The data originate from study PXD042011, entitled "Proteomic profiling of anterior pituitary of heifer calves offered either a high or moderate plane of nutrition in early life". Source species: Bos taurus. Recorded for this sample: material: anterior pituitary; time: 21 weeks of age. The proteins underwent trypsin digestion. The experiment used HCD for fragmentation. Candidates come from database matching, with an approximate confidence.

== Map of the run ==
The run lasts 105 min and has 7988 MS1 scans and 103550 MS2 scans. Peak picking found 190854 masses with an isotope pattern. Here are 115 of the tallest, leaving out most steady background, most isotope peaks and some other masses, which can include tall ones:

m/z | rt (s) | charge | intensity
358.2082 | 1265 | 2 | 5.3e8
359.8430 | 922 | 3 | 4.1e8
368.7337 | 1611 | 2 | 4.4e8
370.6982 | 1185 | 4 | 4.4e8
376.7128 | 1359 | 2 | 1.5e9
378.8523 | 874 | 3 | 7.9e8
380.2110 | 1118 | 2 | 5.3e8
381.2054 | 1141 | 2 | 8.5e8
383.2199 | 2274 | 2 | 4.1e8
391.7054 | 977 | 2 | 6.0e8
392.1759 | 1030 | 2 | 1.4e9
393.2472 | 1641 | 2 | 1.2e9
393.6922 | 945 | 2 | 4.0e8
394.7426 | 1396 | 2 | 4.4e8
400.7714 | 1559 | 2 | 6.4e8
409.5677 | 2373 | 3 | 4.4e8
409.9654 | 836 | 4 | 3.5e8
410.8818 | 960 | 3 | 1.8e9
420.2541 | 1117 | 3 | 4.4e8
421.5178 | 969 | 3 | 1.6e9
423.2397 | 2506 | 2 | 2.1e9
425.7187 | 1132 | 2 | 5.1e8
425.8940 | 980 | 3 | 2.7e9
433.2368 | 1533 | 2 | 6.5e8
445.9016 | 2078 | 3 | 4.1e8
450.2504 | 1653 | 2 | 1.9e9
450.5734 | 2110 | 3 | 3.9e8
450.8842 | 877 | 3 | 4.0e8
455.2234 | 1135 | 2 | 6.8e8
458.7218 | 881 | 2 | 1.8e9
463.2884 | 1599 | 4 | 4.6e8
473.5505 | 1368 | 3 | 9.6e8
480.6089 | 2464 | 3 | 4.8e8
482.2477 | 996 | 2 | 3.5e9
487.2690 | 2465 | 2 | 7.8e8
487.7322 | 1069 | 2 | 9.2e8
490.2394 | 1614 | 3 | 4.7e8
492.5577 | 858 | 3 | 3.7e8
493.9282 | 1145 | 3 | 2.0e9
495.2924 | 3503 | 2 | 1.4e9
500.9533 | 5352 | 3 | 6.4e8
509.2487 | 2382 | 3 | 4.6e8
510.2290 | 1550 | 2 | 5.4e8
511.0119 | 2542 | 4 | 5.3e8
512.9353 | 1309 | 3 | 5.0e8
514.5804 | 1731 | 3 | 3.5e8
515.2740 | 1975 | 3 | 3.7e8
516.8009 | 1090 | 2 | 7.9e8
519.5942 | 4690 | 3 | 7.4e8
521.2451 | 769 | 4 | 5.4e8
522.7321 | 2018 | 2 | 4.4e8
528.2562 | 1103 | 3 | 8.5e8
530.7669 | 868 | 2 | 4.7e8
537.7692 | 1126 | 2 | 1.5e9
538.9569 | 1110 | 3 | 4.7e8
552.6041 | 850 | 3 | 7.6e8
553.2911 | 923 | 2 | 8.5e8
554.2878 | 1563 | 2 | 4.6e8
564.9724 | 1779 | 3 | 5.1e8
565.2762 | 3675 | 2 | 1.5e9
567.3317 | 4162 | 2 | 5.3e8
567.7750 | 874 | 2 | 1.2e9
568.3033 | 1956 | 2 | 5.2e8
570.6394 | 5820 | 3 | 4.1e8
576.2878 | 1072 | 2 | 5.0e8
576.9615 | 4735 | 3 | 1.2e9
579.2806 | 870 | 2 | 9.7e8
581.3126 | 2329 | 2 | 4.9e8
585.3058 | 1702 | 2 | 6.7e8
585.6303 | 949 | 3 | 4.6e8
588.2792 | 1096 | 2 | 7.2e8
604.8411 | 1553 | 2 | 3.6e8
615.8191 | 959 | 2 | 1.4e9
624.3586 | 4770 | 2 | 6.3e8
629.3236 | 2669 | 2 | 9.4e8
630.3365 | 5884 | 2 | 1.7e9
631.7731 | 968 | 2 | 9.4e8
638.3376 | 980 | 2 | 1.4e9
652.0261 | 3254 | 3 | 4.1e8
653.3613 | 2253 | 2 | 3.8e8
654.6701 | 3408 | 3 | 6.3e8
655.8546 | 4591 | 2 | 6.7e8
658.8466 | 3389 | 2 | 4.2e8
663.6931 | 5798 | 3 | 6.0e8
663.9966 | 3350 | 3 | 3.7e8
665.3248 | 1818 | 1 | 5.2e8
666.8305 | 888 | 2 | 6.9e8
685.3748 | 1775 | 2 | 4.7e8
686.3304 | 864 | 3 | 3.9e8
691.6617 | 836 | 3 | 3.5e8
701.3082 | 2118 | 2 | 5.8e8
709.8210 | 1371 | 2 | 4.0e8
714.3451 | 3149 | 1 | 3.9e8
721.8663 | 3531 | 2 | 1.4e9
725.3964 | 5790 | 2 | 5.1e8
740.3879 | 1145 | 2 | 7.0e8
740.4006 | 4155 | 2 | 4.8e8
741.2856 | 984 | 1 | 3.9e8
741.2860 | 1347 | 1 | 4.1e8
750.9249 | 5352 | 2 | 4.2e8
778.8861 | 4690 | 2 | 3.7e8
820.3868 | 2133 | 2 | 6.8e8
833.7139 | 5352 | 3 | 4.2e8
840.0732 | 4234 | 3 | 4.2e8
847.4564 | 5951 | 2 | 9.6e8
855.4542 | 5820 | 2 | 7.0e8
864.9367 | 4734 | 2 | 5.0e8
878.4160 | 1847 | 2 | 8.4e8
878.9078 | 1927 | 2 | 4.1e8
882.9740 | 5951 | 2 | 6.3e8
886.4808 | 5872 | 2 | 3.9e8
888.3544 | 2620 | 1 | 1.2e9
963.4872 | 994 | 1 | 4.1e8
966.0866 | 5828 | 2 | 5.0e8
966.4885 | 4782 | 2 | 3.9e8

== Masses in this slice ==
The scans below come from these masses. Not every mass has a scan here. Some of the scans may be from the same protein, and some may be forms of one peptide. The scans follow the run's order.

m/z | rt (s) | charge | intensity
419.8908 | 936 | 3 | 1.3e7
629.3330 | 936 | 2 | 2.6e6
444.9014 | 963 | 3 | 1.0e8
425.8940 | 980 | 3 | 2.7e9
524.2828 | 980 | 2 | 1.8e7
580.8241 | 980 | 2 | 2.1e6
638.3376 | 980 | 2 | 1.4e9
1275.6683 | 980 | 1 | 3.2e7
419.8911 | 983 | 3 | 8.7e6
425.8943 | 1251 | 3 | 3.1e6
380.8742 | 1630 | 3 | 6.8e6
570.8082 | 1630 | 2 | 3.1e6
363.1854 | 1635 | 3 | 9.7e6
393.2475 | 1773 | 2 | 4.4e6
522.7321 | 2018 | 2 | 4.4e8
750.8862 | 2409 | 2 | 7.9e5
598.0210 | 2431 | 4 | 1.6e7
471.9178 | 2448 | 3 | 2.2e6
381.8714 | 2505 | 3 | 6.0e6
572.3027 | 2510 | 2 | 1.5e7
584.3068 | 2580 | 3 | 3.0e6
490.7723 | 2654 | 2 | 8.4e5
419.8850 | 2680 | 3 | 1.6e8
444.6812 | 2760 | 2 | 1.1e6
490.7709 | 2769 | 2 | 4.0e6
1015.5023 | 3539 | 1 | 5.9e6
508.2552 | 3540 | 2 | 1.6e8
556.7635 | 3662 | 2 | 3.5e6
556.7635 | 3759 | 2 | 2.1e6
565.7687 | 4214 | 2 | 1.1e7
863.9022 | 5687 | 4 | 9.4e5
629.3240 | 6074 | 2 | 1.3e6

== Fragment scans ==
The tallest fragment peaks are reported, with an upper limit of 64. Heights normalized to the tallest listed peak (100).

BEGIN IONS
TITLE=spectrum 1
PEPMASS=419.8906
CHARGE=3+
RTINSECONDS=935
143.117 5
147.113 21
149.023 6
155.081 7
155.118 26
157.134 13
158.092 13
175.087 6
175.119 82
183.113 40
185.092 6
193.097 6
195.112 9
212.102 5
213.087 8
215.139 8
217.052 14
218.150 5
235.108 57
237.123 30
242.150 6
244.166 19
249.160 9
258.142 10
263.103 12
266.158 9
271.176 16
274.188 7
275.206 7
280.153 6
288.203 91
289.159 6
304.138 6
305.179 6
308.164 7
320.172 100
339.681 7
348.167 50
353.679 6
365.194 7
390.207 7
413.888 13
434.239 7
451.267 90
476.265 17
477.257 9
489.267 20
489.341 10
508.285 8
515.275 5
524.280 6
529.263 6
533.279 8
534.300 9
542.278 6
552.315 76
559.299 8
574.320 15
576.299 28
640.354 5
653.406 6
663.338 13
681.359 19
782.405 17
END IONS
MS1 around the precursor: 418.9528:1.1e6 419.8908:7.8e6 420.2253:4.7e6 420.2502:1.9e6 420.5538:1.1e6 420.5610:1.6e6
Peak annotations: y1-NH3 (158.092), y1 (175.119), a2 (183.113), b2-H2O (193.097), y2-NH3 (271.176), b5-H2O 2+ (280.153), y2 (288.203), b5 2+ (289.159), a3 (320.172), b3 (348.167), b6 2+ (353.679), precursor-H2O 3+ (413.888), y3-NH3 (434.239), y3 (451.267), b4 (476.265), y8-H2O 2+ (515.275), y8 2+ (524.280), y4-H2O (534.300), b9 2+ (542.278), y4 (552.315), b5-H2O (559.299), y5 (681.359), y6 (782.405)
Possible sequences:
1) D[Dehydrated]LHKTETYLR [85%]
2) none of these [15%]
From: Somatotropin (GH1, P01246)

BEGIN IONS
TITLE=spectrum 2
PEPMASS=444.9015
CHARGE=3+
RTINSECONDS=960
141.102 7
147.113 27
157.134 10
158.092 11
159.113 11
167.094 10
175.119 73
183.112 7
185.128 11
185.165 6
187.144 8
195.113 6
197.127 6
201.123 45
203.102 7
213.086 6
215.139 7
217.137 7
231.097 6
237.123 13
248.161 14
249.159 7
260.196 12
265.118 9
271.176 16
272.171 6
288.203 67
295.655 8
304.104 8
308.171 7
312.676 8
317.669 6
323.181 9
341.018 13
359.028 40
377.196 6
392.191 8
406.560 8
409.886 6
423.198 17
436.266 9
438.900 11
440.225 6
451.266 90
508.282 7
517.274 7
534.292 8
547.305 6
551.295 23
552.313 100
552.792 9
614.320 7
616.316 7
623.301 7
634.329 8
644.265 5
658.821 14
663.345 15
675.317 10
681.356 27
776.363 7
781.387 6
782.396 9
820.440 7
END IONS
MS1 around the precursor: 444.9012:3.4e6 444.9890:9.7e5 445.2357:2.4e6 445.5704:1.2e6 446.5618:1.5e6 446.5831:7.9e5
Peak annotations: y1-NH3 (158.092), y1 (175.119), a2 (201.123), int(TE-CO) (203.102), int(TE-H2O) (213.086), int(TE) (231.097), int(TY-CO) (237.123), int(TY) (265.118), y2-NH3 (271.176), y2 (288.203), int(LH[Carbamidomethyl]) (308.171), b5-H2O 2+ (317.669), int(H[Carbamidomethyl]K) (323.181), y9 3+ (406.560), b3 (423.198), int(LH[Carbamidomethyl]K) (436.266), precursor-H2O 3+ (438.900), y3 (451.266), b4 (551.295), y4 (552.313), y8 2+ (552.792), b5-H2O (634.329), y5-H2O (663.345), y5 (681.356), b6 (781.387), y6 (782.396)
Possible sequences:
1) DLH[Carbamidomethyl]KTETYLR [40%]
2) [Carbamidomethyl]-DLHKTETYLR [35%]
3) none of these [25%]
From: Somatotropin (GH1, P01246), if the peptide is right

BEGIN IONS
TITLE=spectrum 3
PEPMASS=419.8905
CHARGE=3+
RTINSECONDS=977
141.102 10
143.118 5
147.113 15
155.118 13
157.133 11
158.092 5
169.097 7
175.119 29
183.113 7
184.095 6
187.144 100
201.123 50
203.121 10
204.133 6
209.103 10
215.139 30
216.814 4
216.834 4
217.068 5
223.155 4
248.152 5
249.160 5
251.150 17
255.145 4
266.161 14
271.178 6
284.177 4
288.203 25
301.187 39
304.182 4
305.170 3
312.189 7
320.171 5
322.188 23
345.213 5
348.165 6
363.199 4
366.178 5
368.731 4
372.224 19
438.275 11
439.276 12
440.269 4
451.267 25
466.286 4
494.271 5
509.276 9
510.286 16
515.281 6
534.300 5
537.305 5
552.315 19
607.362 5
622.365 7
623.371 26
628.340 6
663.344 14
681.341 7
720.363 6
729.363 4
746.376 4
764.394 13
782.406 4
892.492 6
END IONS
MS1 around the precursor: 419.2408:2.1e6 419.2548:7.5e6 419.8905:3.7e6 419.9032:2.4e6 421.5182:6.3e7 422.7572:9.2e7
The same precursor as scan 1. A modification may sit on another residue here, which would move the fragments between the two sites. Shared peaks include that scan's y1, y2, y3 and y4.
Peak annotations: y1-NH3 (158.092), y1 (175.119), a2 (201.123), y2-NH3 (271.178), y2 (288.203), b3-H2O (348.165), b3 (366.178), y3 (451.267), b4 (494.271), y8 2+ (515.281), y4-H2O (534.300), y4 (552.315), y5 (663.344), y6 (764.394), y7 (892.492)
Possible sequences:
1) DLHKTE[Dehydrated]TYLR [55%]
2) DLHKT[Dehydrated]ETYLR [25%]
3) DLHKTET[Dehydrated]YLR [10%]
From: Somatotropin (GH1, P01246)

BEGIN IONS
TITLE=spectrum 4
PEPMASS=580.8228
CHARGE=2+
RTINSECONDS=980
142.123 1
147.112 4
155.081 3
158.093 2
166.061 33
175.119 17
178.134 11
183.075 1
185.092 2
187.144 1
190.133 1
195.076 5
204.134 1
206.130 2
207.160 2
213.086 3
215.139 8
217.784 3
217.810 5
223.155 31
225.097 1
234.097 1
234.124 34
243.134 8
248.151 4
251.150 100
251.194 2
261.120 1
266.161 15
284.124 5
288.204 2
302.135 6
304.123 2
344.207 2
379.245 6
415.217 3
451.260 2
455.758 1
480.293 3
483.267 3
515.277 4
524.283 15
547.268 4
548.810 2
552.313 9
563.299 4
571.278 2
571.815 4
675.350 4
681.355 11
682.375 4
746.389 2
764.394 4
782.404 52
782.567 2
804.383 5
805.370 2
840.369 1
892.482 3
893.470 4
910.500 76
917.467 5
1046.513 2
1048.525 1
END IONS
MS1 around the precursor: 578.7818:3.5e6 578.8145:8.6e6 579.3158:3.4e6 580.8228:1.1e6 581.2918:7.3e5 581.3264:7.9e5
Against scan 1, this peptide measures about 97.02 Da lighter. Shared peaks include that scan's y1, y2, y4, y5, y6 and y8 2+. Shifted by that mass: that scan's b3 to 251.150 (b2 here), b4 to 379.245 (b3 here).
Peak annotations: y1-NH3 (158.093), y1 (175.119), a2 (223.155), b2 (251.150), int(HK) (266.161), y2 (288.204), b3 (379.245), y7 2+ (455.758), b4 (480.293), y8-H2O 2+ (515.277), y8 2+ (524.283), y4 (552.313), precursor-H2O 2+ (571.815), y5 (681.355), y6-H2O (764.394), y6 (782.404), y7-H2O (892.482), y7-NH3 (893.470), y7 (910.500)
Possible sequences:
1) LHKTETYLR [99%]
From: Somatotropin (GH1, P01246)

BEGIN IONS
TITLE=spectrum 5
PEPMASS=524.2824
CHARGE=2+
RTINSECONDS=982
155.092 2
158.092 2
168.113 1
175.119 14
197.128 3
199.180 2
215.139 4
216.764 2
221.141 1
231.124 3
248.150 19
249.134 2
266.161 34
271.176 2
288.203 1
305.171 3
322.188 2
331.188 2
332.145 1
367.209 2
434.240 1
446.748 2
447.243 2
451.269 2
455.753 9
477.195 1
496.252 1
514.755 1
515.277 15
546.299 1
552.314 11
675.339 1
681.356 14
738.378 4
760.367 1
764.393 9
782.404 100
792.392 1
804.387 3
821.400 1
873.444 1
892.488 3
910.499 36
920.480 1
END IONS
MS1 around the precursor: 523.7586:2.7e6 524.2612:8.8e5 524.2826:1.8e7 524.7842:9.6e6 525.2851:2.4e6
Against scan 4, this peptide measures about 113.08 Da lighter. The two peak together, so the shorter may have broken off the longer in the ion source. Shared peaks include scan 4's y1, y2, y4, y5, y6, y7 and y7 2+. Moved by the same mass: scan 4's b3 to 266.161 (b2 here), b4 to 367.209 (b3 here).
Peak annotations: y1-NH3 (158.092), y1 (175.119), b2-H2O (248.150), b2-NH3 (249.134), b2 (266.161), y2-NH3 (271.176), y2 (288.203), int(TET) (332.145), b3 (367.209), y3-NH3 (434.240), y7-H2O 2+ (446.748), y7-NH3 2+ (447.243), y3 (451.269), y7 2+ (455.753), b4 (496.252), precursor-H2O 2+ (515.277), y4 (552.314), y5 (681.356), b6 (760.367), y6-H2O (764.393), y6 (782.404), b7 (873.444), y7-H2O (892.488), y7 (910.499)
Possible sequences:
1) HKTETYLR [99%]
From: Somatotropin (GH1, P01246)

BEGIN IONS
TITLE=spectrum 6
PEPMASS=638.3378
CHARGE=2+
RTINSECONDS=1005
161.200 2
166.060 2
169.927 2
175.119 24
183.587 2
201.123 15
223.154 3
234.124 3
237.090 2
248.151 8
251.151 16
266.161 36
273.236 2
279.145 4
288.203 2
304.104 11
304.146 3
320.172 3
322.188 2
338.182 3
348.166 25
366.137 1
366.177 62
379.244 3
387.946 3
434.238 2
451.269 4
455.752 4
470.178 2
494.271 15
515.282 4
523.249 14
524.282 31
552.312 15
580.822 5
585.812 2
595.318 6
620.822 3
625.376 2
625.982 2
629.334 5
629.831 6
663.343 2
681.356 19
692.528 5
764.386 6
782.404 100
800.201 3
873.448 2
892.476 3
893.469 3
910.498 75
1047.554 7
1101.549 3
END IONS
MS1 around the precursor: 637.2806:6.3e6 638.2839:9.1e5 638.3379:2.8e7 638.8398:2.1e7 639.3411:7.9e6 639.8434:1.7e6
Compared with scan 1, this peptide measures about 18.01 Da heavier. The peaks in common include that scan's y1, y2, y3, y4, y5, y6 and y8 2+. Moved by the same mass: that scan's b3 to 366.177, b4 to 494.271.
Peak annotations: y1 (175.119), a2 (201.123), int(LH-CO) (223.154), int(LH) (251.151), int(HK) (266.161), y2 (288.203), a3 (338.182), b3-H2O (348.166), b3 (366.177), int(LHK) (379.244), y3-NH3 (434.238), y3 (451.269), y7 2+ (455.752), b4 (494.271), y8-H2O 2+ (515.282), y8 2+ (524.282), y4 (552.312), y9 2+ (580.822), b5 (595.318), precursor-H2O 2+ (629.334), precursor-NH3 2+ (629.831), y5-H2O (663.343), y5 (681.356), y6-H2O (764.386), y6 (782.404), y7-NH3 (893.469), y7 (910.498), y8 (1047.554), b9 (1101.549)
Possible sequences:
1) DLHKTETYLR [99%]
From: Somatotropin (GH1, P01246)

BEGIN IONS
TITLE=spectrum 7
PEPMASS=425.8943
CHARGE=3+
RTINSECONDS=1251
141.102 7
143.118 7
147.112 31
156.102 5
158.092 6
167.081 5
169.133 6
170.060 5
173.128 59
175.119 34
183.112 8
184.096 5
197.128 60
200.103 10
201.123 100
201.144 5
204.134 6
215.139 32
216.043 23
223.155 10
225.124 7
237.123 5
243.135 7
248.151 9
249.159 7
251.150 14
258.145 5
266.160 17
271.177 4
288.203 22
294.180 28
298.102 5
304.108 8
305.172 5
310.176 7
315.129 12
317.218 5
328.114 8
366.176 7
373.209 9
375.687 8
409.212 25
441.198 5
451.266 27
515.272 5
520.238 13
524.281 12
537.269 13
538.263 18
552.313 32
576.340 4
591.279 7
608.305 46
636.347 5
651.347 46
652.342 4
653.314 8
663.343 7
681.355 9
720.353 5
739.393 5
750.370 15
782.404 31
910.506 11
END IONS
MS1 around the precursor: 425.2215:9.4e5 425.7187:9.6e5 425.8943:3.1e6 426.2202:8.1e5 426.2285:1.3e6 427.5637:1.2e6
Same neutral mass as scan 6, at another charge, but 4 min later. The peaks in common include that scan's y1, y2, y3, y4, y5, y6, y7 and y8 2+.
Peak annotations: y1-NH3 (158.092), y1 (175.119), a2 (201.123), y2-NH3 (271.177), y2 (288.203), b3 (366.176), y3 (451.266), y8-H2O 2+ (515.272), y8 2+ (524.281), y4 (552.313), y5-H2O (663.343), y5 (681.355), y6 (782.404), y7 (910.506)
Possible sequences:
1) DLHKTETYLR [99%]
From: Somatotropin (GH1, P01246)

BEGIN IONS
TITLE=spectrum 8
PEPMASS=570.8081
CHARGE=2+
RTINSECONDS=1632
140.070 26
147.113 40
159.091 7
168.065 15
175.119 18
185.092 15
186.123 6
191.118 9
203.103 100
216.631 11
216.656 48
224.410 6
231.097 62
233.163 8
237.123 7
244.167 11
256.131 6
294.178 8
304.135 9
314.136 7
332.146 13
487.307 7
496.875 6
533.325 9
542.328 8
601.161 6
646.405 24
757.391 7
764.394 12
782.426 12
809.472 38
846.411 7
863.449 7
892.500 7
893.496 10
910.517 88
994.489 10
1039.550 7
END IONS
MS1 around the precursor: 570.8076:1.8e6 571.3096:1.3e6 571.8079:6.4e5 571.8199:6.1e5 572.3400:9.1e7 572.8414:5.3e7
Peak annotations: y1 (147.113), a2 (203.103), b2 (231.097), b3-H2O (314.136), b3 (332.146), y4 (533.325), y5 (646.405), b6 (764.394), y6 (809.472), b7 (863.449), y7-H2O (892.500), y7-NH3 (893.496), y7 (910.517), b8 (994.489), y8 (1039.550)
Possible sequences:
1) TETYLRVMK [99%]
From: Somatotropin (GH1, P01246)

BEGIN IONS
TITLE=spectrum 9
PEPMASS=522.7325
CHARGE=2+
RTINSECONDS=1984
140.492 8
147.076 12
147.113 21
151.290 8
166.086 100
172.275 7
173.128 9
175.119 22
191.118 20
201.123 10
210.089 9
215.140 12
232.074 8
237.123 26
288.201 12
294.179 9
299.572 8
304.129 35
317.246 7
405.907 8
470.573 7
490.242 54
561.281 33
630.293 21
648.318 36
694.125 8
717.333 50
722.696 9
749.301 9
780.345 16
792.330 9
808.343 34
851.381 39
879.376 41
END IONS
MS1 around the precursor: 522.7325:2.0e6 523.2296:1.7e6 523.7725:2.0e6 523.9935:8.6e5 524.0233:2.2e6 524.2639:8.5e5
Peak annotations: y1 (166.086), int(C[Carbamidomethyl]A) (232.074), y2 (237.123), b4 (490.242), b5 (561.281), b6-H2O (630.293), b6 (648.318), a7 (780.345), b7 (808.343), a8 (851.381), b8 (879.376)
Possible sequences:
1) RFGEASC[Carbamidomethyl]AF [99%]
From: Somatotropin (GH1, P01246)

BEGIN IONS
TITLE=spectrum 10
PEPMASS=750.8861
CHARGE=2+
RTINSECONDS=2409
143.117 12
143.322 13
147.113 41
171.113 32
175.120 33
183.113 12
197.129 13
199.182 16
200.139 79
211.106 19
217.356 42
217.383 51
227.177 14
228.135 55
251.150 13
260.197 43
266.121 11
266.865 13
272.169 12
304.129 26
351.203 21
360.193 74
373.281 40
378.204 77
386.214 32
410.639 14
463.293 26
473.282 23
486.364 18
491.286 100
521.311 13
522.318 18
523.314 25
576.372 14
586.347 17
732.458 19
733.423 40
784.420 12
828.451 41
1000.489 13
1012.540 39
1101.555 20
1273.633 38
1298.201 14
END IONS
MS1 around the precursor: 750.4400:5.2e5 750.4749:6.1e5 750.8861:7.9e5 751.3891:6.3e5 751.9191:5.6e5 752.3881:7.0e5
Peak annotations: y1 (175.120), a2 (200.139), b2-NH3 (211.106), b2 (228.135), y4 (386.214), y8 (828.451), y10 (1012.540), y13 (1273.633)
Possible sequences:
1) NISSSPSIESLPGGR [90%]
From: TBC1 domain family member 5 (TBC1D5, F1N3C5)

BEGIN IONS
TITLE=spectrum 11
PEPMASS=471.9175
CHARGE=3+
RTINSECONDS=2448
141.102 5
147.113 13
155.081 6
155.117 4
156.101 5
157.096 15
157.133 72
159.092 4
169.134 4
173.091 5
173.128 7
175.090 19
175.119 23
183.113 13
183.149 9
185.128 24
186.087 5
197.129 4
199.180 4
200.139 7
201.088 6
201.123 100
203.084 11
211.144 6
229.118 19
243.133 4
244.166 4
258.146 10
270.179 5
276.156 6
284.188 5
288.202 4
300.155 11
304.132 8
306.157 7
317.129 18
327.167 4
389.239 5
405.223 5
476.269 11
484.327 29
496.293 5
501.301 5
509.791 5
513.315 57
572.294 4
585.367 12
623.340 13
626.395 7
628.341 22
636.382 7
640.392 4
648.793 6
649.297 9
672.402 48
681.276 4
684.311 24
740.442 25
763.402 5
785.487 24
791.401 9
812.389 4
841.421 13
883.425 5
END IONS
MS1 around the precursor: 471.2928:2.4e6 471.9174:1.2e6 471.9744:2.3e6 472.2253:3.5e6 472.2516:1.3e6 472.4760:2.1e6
Peak annotations: y1 (147.113), y2-H2O (258.146), y2 (276.156), b6-NH3 2+ (306.157), y3 (389.239), y4 (476.269), y5 (623.340), b6 (628.341), b7 (791.401)
Possible sequences:
1) VRVESGYFSLEK [90%]
From: Myosin phosphatase Rho-interacting protein (M-RIP, A7Z032)

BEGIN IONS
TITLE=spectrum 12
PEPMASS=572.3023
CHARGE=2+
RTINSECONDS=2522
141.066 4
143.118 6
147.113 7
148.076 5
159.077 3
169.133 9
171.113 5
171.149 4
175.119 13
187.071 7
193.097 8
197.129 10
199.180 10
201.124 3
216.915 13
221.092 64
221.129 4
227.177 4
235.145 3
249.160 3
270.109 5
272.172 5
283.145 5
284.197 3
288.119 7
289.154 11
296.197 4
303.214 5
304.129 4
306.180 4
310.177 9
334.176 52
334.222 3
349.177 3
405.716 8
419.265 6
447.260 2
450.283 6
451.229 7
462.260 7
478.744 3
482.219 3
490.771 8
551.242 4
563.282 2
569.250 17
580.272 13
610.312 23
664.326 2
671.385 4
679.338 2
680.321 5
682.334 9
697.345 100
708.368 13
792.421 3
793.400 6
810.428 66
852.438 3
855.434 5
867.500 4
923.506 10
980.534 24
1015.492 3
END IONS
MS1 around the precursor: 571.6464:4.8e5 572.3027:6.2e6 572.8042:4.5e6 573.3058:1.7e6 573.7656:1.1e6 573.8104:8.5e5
Peak annotations: int(GL-CO) (143.118), y1 (147.113), int(GL) (171.113), a2 (193.097), int(LL-CO) (199.180), int(LS) (201.124), b2 (221.092), int(LL) (227.177), int(GLL) (284.197), y2 (303.214), a3 (306.180), b3 (334.176), y5 2+ (349.177), y6 2+ (405.716), a4 (419.265), b4 (447.260), y3 (450.283), y7 2+ (462.260), y8 2+ (490.771), int(SC[Carbamidomethyl]FR) (551.242), y4 (610.312), y5-H2O (679.338), y5-NH3 (680.321), y5 (697.345), y6-H2O (792.421), y6-NH3 (793.400), y6 (810.428), y7 (923.506), y8 (980.534)
Possible sequences:
1) YGLLSC[Carbamidomethyl]FRK [99%]
From: Somatotropin (GH1, P01246)

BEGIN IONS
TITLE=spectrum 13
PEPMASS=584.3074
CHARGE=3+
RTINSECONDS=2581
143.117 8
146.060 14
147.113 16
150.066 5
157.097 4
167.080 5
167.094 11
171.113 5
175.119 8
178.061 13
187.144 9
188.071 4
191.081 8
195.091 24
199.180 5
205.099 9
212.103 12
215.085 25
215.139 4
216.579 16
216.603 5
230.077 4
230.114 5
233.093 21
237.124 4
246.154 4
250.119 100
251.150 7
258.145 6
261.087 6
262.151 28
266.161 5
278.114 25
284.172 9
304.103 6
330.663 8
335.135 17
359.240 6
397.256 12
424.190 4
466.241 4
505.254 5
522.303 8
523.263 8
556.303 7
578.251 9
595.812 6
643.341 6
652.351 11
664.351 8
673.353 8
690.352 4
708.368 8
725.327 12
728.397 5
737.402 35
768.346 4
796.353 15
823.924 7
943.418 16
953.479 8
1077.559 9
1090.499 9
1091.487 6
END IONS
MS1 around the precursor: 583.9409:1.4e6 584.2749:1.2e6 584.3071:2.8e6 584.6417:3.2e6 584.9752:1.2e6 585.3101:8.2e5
Peak annotations: y1 (147.113), a2 (250.119), b2-NH3 (261.087), y2-H2O (266.161), b2 (278.114), y2 (284.172), b3 (335.135), y3 (397.256), y9 2+ (595.812), y10-H2O 2+ (643.341), y10 2+ (652.351), y12-H2O 2+ (728.397), y12 2+ (737.402)
Possible sequences:
1) NYGLLSC[Carbamidomethyl]FRKDLHK [99%]
From: Somatotropin (GH1, P01246)
Likely co-fragmented peptide: GHSAAVHFFAFSNDSR, charge 3, m/z 583.94; its peaks: y1 (175.119), y2 (262.151), b6 (523.263), y5 (578.251), y6 (725.327), y9 (1090.499)

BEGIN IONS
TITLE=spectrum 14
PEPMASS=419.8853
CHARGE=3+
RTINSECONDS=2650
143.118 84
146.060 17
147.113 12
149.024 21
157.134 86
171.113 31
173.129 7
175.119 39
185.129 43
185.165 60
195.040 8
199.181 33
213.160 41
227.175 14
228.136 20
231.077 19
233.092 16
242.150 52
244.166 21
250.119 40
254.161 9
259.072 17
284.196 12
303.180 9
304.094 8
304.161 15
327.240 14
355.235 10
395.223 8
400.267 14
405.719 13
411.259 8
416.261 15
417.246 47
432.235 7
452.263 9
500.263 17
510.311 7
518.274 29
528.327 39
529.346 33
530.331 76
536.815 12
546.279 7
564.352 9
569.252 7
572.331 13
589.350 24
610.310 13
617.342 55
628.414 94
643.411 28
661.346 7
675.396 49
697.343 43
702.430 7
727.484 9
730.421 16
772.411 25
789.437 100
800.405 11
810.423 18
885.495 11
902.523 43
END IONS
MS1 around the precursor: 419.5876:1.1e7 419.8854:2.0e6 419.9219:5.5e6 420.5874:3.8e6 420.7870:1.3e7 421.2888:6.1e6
Against scan 12, the neutral mass is about 114.04 Da heavier. The peaks in common include scan 12's y1, y4, y5, y6 and y6 2+.
Peak annotations: y1 (147.113), a2 (250.119), y6 2+ (405.719), y4 (610.310), y5 (697.343), y6 (810.423)
Possible sequences:
1) NYGLLSC[Carbamidomethyl]FRK [90%]
From: Somatotropin (GH1, P01246)
Likely co-fragmented peptide: LAGIINFQRPK, charge 3, m/z 419.59; its peaks: b2 (185.129), b3 (242.150), y2 (244.166), b4 (355.235), y3 (400.267), y4 (528.327), y5 (675.396), y6 (789.437), y7 (902.523)

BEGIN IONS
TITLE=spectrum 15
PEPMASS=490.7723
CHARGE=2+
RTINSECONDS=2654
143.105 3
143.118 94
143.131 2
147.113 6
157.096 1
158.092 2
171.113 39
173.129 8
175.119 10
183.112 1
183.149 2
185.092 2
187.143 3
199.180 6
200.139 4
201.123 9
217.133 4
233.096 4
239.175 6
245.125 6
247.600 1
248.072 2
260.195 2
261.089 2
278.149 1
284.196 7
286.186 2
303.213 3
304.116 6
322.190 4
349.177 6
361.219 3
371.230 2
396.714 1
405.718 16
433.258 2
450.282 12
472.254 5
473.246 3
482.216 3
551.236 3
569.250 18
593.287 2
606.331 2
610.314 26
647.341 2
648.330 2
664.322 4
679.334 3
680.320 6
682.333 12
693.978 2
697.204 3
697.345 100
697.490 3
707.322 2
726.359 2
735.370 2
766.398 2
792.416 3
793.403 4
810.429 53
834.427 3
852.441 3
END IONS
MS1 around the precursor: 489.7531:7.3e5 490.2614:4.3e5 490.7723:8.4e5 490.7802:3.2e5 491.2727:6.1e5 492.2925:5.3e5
Compared with scan 12, the neutral mass is about 163.06 Da lighter. The peaks in common include that scan's y1, y2, y3, y4, y5, y5 2+, y6 and y6 2+. Moved by the same mass: that scan's b3 to 171.113 (b2 here), b4 to 284.196 (b3 here).
Peak annotations: a2 (143.118), y1 (147.113), b2 (171.113), int(LS-CO) (173.129), int(LS-H2O) (183.112), int(LS) (201.123), int(SC[Carbamidomethyl]) (248.072), b3 (284.196), y2-NH3 (286.186), y2 (303.213), y5 2+ (349.177), b4 (371.230), y6-H2O 2+ (396.714), y6 2+ (405.718), y3-NH3 (433.258), y3 (450.282), int(SC[Carbamidomethyl]FR) (551.236), y4-NH3 (593.287), y4 (610.314), y5-H2O (679.334), y5-NH3 (680.320), y5 (697.345), y6-H2O (792.416), y6-NH3 (793.403), y6 (810.429), b7 (834.427)
Possible sequences:
1) GLLSC[Carbamidomethyl]FRK [99%]
From: Somatotropin (GH1, P01246)

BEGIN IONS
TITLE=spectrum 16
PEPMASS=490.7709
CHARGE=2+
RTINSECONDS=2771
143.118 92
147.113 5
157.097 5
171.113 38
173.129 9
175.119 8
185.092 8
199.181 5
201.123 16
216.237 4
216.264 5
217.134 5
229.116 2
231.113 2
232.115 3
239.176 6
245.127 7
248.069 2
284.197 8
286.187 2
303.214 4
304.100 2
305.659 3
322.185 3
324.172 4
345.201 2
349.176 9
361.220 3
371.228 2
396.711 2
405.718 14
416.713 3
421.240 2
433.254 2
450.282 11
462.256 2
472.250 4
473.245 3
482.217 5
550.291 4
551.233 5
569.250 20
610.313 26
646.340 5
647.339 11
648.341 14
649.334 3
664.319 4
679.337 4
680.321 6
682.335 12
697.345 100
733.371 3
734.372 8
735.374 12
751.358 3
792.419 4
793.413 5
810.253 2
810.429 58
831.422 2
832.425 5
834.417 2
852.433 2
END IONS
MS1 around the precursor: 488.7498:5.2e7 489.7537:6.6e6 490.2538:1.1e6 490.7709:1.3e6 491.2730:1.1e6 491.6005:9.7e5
Same precursor as scan 15, but 2 min later. The peaks in common include scan 15's y1, y2, y3, y4, y5, y5 2+, y6 and y6 2+.
Peak annotations: a2 (143.118), y1 (147.113), b2 (171.113), int(LS-CO) (173.129), int(LS) (201.123), int(SC[Carbamidomethyl]) (248.069), b3 (284.197), y2-NH3 (286.187), y2 (303.214), y4 2+ (305.659), y5 2+ (349.176), b4 (371.228), y6-H2O 2+ (396.711), y6 2+ (405.718), y3-NH3 (433.254), y3 (450.282), y7 2+ (462.256), y4 (610.313), y5-H2O (679.337), y5-NH3 (680.321), y5 (697.345), y6-H2O (792.419), y6 (810.429)
Possible sequences:
1) GLLSC[Carbamidomethyl]FRK [99%]
From: Somatotropin (GH1, P01246)

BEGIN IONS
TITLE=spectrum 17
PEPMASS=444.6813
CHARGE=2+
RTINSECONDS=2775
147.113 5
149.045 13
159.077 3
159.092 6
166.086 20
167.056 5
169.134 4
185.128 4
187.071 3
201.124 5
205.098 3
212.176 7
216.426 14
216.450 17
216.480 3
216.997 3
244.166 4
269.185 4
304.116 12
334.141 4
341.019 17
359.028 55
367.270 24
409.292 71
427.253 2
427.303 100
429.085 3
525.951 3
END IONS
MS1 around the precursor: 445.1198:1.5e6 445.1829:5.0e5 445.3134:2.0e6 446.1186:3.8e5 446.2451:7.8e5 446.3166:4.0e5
Peak annotations: y1 (166.086), b2 (205.098), b3 (334.141)
Possible sequences:
1) FGEASC[Carbamidomethyl]AF [90%]
From: Somatotropin (GH1, P01246)

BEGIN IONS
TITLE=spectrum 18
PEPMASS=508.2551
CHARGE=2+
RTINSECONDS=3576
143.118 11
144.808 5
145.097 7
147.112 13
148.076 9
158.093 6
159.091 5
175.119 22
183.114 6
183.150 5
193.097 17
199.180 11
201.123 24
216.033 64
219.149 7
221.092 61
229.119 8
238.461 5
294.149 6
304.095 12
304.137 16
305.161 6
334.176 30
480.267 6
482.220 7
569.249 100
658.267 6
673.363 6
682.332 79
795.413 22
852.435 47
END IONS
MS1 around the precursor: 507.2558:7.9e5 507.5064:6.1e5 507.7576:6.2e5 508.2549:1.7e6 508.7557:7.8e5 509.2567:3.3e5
Against scan 12, the neutral mass is about 128.09 Da lighter. Shared peaks include that scan's b2 and b3. Shifted by that mass: that scan's y2 to 175.119 (y1 here), y4 to 482.220 (y3 here), y5 to 569.249 (y4 here), y6 to 682.332 (y5 here), y7 to 795.413 (y6 here).
Peak annotations: y1-NH3 (158.093), y1 (175.119), int(LS-H2O) (183.114), a2 (193.097), int(LS) (201.123), b2 (221.092), y2-NH3 (305.161), b3 (334.176), y3 (482.220), y4 (569.249), y5 (682.332), y6 (795.413), y7 (852.435)
Possible sequences:
1) YGLLSC[Carbamidomethyl]FR [99%]
From: Somatotropin (GH1, P01246)

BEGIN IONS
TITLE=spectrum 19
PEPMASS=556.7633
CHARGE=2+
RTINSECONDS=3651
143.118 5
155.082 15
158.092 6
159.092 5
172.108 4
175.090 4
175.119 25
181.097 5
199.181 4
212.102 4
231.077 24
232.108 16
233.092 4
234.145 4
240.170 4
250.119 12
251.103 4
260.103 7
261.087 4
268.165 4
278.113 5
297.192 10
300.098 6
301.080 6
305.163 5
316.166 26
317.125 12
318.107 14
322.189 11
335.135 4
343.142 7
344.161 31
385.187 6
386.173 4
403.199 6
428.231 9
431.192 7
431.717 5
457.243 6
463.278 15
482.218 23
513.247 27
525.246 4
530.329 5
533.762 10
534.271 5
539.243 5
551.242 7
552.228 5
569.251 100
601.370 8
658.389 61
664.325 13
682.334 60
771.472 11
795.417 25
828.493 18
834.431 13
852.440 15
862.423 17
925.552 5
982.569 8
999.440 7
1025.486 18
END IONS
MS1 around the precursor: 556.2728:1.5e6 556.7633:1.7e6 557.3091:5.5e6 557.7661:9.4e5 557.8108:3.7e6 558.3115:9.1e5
Relative to scan 18, the neutral mass is about 97.02 Da heavier. Recurring here: scan 18's y1, y3, y4, y5, y6 and y7. Shifted by that mass: that scan's b2 to 318.107 (b3 here), b3 to 431.192 (b4 here).
Peak annotations: y1-NH3 (158.092), y1 (175.119), a2 (233.092), b2 (261.087), b3-H2O (300.098), b3-NH3 (301.080), y2-NH3 (305.163), b3 (318.107), y2 (322.189), a4 (403.199), b4 (431.192), y3 (482.218), y4-H2O (551.242), y4-NH3 (552.228), y4 (569.251), y5-H2O (664.325), y5 (682.334), y6 (795.417), y7-H2O (834.431), y7 (852.440)
Possible sequences:
1) N[Ammonia-loss]YGLLSC[Carbamidomethyl]FR [75%]
2) none of these [25%]
From: Somatotropin (GH1, P01246), if the peptide is right

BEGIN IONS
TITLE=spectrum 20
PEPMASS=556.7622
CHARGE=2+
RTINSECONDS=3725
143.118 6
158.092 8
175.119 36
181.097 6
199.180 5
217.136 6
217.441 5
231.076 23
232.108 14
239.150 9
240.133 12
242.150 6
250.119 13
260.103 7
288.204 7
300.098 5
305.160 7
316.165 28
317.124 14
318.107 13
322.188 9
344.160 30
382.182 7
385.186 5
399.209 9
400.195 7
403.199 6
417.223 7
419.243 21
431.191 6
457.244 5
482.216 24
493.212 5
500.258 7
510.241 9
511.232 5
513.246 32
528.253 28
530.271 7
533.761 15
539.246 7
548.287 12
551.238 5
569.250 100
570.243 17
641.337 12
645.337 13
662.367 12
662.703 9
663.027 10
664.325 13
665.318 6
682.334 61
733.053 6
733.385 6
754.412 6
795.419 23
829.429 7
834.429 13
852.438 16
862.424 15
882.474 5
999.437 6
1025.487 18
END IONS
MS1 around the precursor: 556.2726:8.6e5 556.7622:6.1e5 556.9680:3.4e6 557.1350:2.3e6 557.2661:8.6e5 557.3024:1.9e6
Against scan 18, the neutral mass is about 97.01 Da heavier. The peaks in common include that scan's y1, y3, y4, y5, y6 and y7. Shifted by that mass: that scan's b2 to 318.107 (b3 here), b3 to 431.191 (b4 here).
Peak annotations: y1-NH3 (158.092), y1 (175.119), b3-H2O (300.098), y2-NH3 (305.160), b3 (318.107), y2 (322.188), a4 (403.199), b4 (431.191), y3 (482.216), y4-H2O (551.238), y4 (569.250), y5-H2O (664.325), y5 (682.334), y6 (795.419), y7-H2O (834.429), y7 (852.438)
Possible sequences:
1) N[Ammonia-loss]YGLLSC[Carbamidomethyl]FR [75%]
2) none of these [25%]
From: Somatotropin (GH1, P01246), if the peptide is right

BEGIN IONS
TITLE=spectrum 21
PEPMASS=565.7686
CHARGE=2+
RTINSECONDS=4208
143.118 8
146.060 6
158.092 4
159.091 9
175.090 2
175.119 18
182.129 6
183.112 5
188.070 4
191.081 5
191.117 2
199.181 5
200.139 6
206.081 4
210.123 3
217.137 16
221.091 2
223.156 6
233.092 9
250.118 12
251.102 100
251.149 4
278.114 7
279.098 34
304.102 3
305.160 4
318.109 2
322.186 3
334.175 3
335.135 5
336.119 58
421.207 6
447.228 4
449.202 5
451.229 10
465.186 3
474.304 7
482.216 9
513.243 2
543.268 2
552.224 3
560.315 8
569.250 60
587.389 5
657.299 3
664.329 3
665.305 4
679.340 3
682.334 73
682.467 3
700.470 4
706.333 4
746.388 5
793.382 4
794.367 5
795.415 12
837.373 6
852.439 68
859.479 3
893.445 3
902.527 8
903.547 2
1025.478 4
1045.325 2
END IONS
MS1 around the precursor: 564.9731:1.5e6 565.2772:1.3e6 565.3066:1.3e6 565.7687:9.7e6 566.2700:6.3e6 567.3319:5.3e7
Compared with scan 18, the neutral mass is about 115.03 Da heavier. Recurring here: that scan's y1, y3, y4, y5, y6 and y7. Shifted by that mass: scan 18's b2 to 336.119 (b3 here), b3 to 449.202 (b4 here).
Peak annotations: y1-NH3 (158.092), y1 (175.119), int(YG) (221.091), a2 (251.102), b2 (279.098), y2-NH3 (305.160), b3-H2O (318.109), y2 (322.186), int(YGL) (334.175), b3 (336.119), a4 (421.207), b4 (449.202), y3 (482.216), y4-NH3 (552.224), y4 (569.250), y5-H2O (664.329), y5-NH3 (665.305), y5 (682.334), y6 (795.415), y7 (852.439)
Possible sequences:
1) N[Deamidated]YGLLSC[Carbamidomethyl]FR [99%]
From: Somatotropin (GH1, P01246)

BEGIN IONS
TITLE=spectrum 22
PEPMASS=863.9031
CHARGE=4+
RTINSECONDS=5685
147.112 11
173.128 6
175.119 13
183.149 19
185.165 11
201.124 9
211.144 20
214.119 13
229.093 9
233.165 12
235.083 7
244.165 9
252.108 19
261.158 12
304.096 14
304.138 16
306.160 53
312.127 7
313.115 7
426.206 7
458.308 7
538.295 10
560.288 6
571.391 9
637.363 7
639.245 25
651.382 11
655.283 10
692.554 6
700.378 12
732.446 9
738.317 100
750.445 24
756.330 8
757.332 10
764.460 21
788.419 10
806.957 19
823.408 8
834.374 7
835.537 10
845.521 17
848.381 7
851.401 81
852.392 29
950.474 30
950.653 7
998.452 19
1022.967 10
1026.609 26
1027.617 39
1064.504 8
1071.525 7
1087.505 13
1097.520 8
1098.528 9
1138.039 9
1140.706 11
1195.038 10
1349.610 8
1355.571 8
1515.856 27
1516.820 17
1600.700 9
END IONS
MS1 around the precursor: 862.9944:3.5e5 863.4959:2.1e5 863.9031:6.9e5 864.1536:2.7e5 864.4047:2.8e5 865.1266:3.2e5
Peak annotations: int(SI-CO) (173.128), y1 (175.119), int(SI) (201.124), int(VN) (214.119), int(NN) (229.093), b2-NH3 (235.083), b2 (252.108), y2 (306.160), b9 2+ (426.206), b7 (639.245), y5 (655.283), b8 (738.317), y6 (756.330), y6 13C (757.332), a9 (823.408), b9-NH3 (834.374), b9 (851.401), y7-NH3 (852.392), b10 (950.474), y8 (998.452), b11 (1064.504), y9 (1097.520), y9 13C (1098.528), y11 (1349.610)
Possible sequences:
1) NHSEGGGVIVNNTESILMSYDHVELTFSDMR picked at isotope +1 [85%]
2) none of these [15%]
From: WW domain binding protein 2 (WBP2, E1BGX4)

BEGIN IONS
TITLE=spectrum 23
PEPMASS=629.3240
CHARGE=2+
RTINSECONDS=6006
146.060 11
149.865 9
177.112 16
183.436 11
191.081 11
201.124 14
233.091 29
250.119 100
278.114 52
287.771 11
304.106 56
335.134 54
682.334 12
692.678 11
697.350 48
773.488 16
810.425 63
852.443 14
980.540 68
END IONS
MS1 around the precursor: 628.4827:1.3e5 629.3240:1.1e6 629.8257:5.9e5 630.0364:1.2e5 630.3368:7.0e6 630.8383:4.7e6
Compared with scan 12, the neutral mass is about 114.04 Da heavier. The peaks in common include scan 12's y5, y6 and y8. Moved by the same mass: that scan's b2 to 335.134 (b3 here).
Peak annotations: int(LS) (201.124), a2 (250.119), b2 (278.114), b3 (335.134), y5 (697.350), y6 (810.425), y8 (980.540)
Possible sequences:
1) NYGLLSC[Carbamidomethyl]FRK [90%]
From: Somatotropin (GH1, P01246)

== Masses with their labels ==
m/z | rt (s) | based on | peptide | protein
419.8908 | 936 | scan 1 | D[Dehydrated]LHKTETYLR | GH1
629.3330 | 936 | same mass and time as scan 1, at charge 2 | D[Dehydrated]LHKTETYLR | GH1
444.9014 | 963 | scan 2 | DLH[Carbamidomethyl]KTETYLR (only a guess) | GH1, if the peptide is right
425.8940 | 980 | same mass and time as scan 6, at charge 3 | DLHKTETYLR | GH1
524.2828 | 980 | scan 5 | HKTETYLR | GH1
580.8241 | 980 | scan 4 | LHKTETYLR | GH1
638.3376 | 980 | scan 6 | DLHKTETYLR | GH1
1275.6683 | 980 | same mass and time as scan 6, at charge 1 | DLHKTETYLR | GH1
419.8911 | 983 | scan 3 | DLHKTE[Dehydrated]TYLR (site uncertain) | GH1
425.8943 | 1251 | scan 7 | DLHKTETYLR | GH1
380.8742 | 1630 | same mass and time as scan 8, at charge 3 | TETYLRVMK | GH1
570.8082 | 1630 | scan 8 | TETYLRVMK | GH1
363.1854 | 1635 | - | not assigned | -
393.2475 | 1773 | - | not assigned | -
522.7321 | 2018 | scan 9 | RFGEASC[Carbamidomethyl]AF | GH1
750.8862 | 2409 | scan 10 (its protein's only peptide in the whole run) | NISSSPSIESLPGGR | TBC1D5 (rests on one peptide)
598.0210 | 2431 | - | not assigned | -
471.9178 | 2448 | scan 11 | VRVESGYFSLEK | M-RIP
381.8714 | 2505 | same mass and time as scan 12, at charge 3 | YGLLSC[Carbamidomethyl]FRK | GH1
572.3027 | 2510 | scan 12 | YGLLSC[Carbamidomethyl]FRK | GH1
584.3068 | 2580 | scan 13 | NYGLLSC[Carbamidomethyl]FRKDLHK | GH1
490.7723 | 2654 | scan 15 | GLLSC[Carbamidomethyl]FRK | GH1
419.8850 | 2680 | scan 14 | NYGLLSC[Carbamidomethyl]FRK | GH1
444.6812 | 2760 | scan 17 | FGEASC[Carbamidomethyl]AF | GH1
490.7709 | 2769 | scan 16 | GLLSC[Carbamidomethyl]FRK | GH1
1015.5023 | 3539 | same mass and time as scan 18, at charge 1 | YGLLSC[Carbamidomethyl]FR | GH1
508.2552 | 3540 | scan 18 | YGLLSC[Carbamidomethyl]FR | GH1
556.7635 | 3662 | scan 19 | N[Ammonia-loss]YGLLSC[Carbamidomethyl]FR (uncertain) | GH1, if the peptide is right
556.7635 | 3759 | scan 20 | N[Ammonia-loss]YGLLSC[Carbamidomethyl]FR (uncertain) | GH1, if the peptide is right
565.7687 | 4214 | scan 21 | N[Deamidated]YGLLSC[Carbamidomethyl]FR | GH1
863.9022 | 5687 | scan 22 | NHSEGGGVIVNNTESILMSYDHVELTFSDMR picked at isotope +1 | WBP2
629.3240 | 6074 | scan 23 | NYGLLSC[Carbamidomethyl]FRK | GH1

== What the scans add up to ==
- Scans 1, 3, 4, 5, 6, 7, 8, 9, 12, 13, 14, 15, 16, 17, 18, 21 and 23: 12 peptides of Somatotropin (GH1, P01246). These scans cover residues 184-206 and 209-217 of its 217 residues. Scans 2, 19 and 20 may belong here too.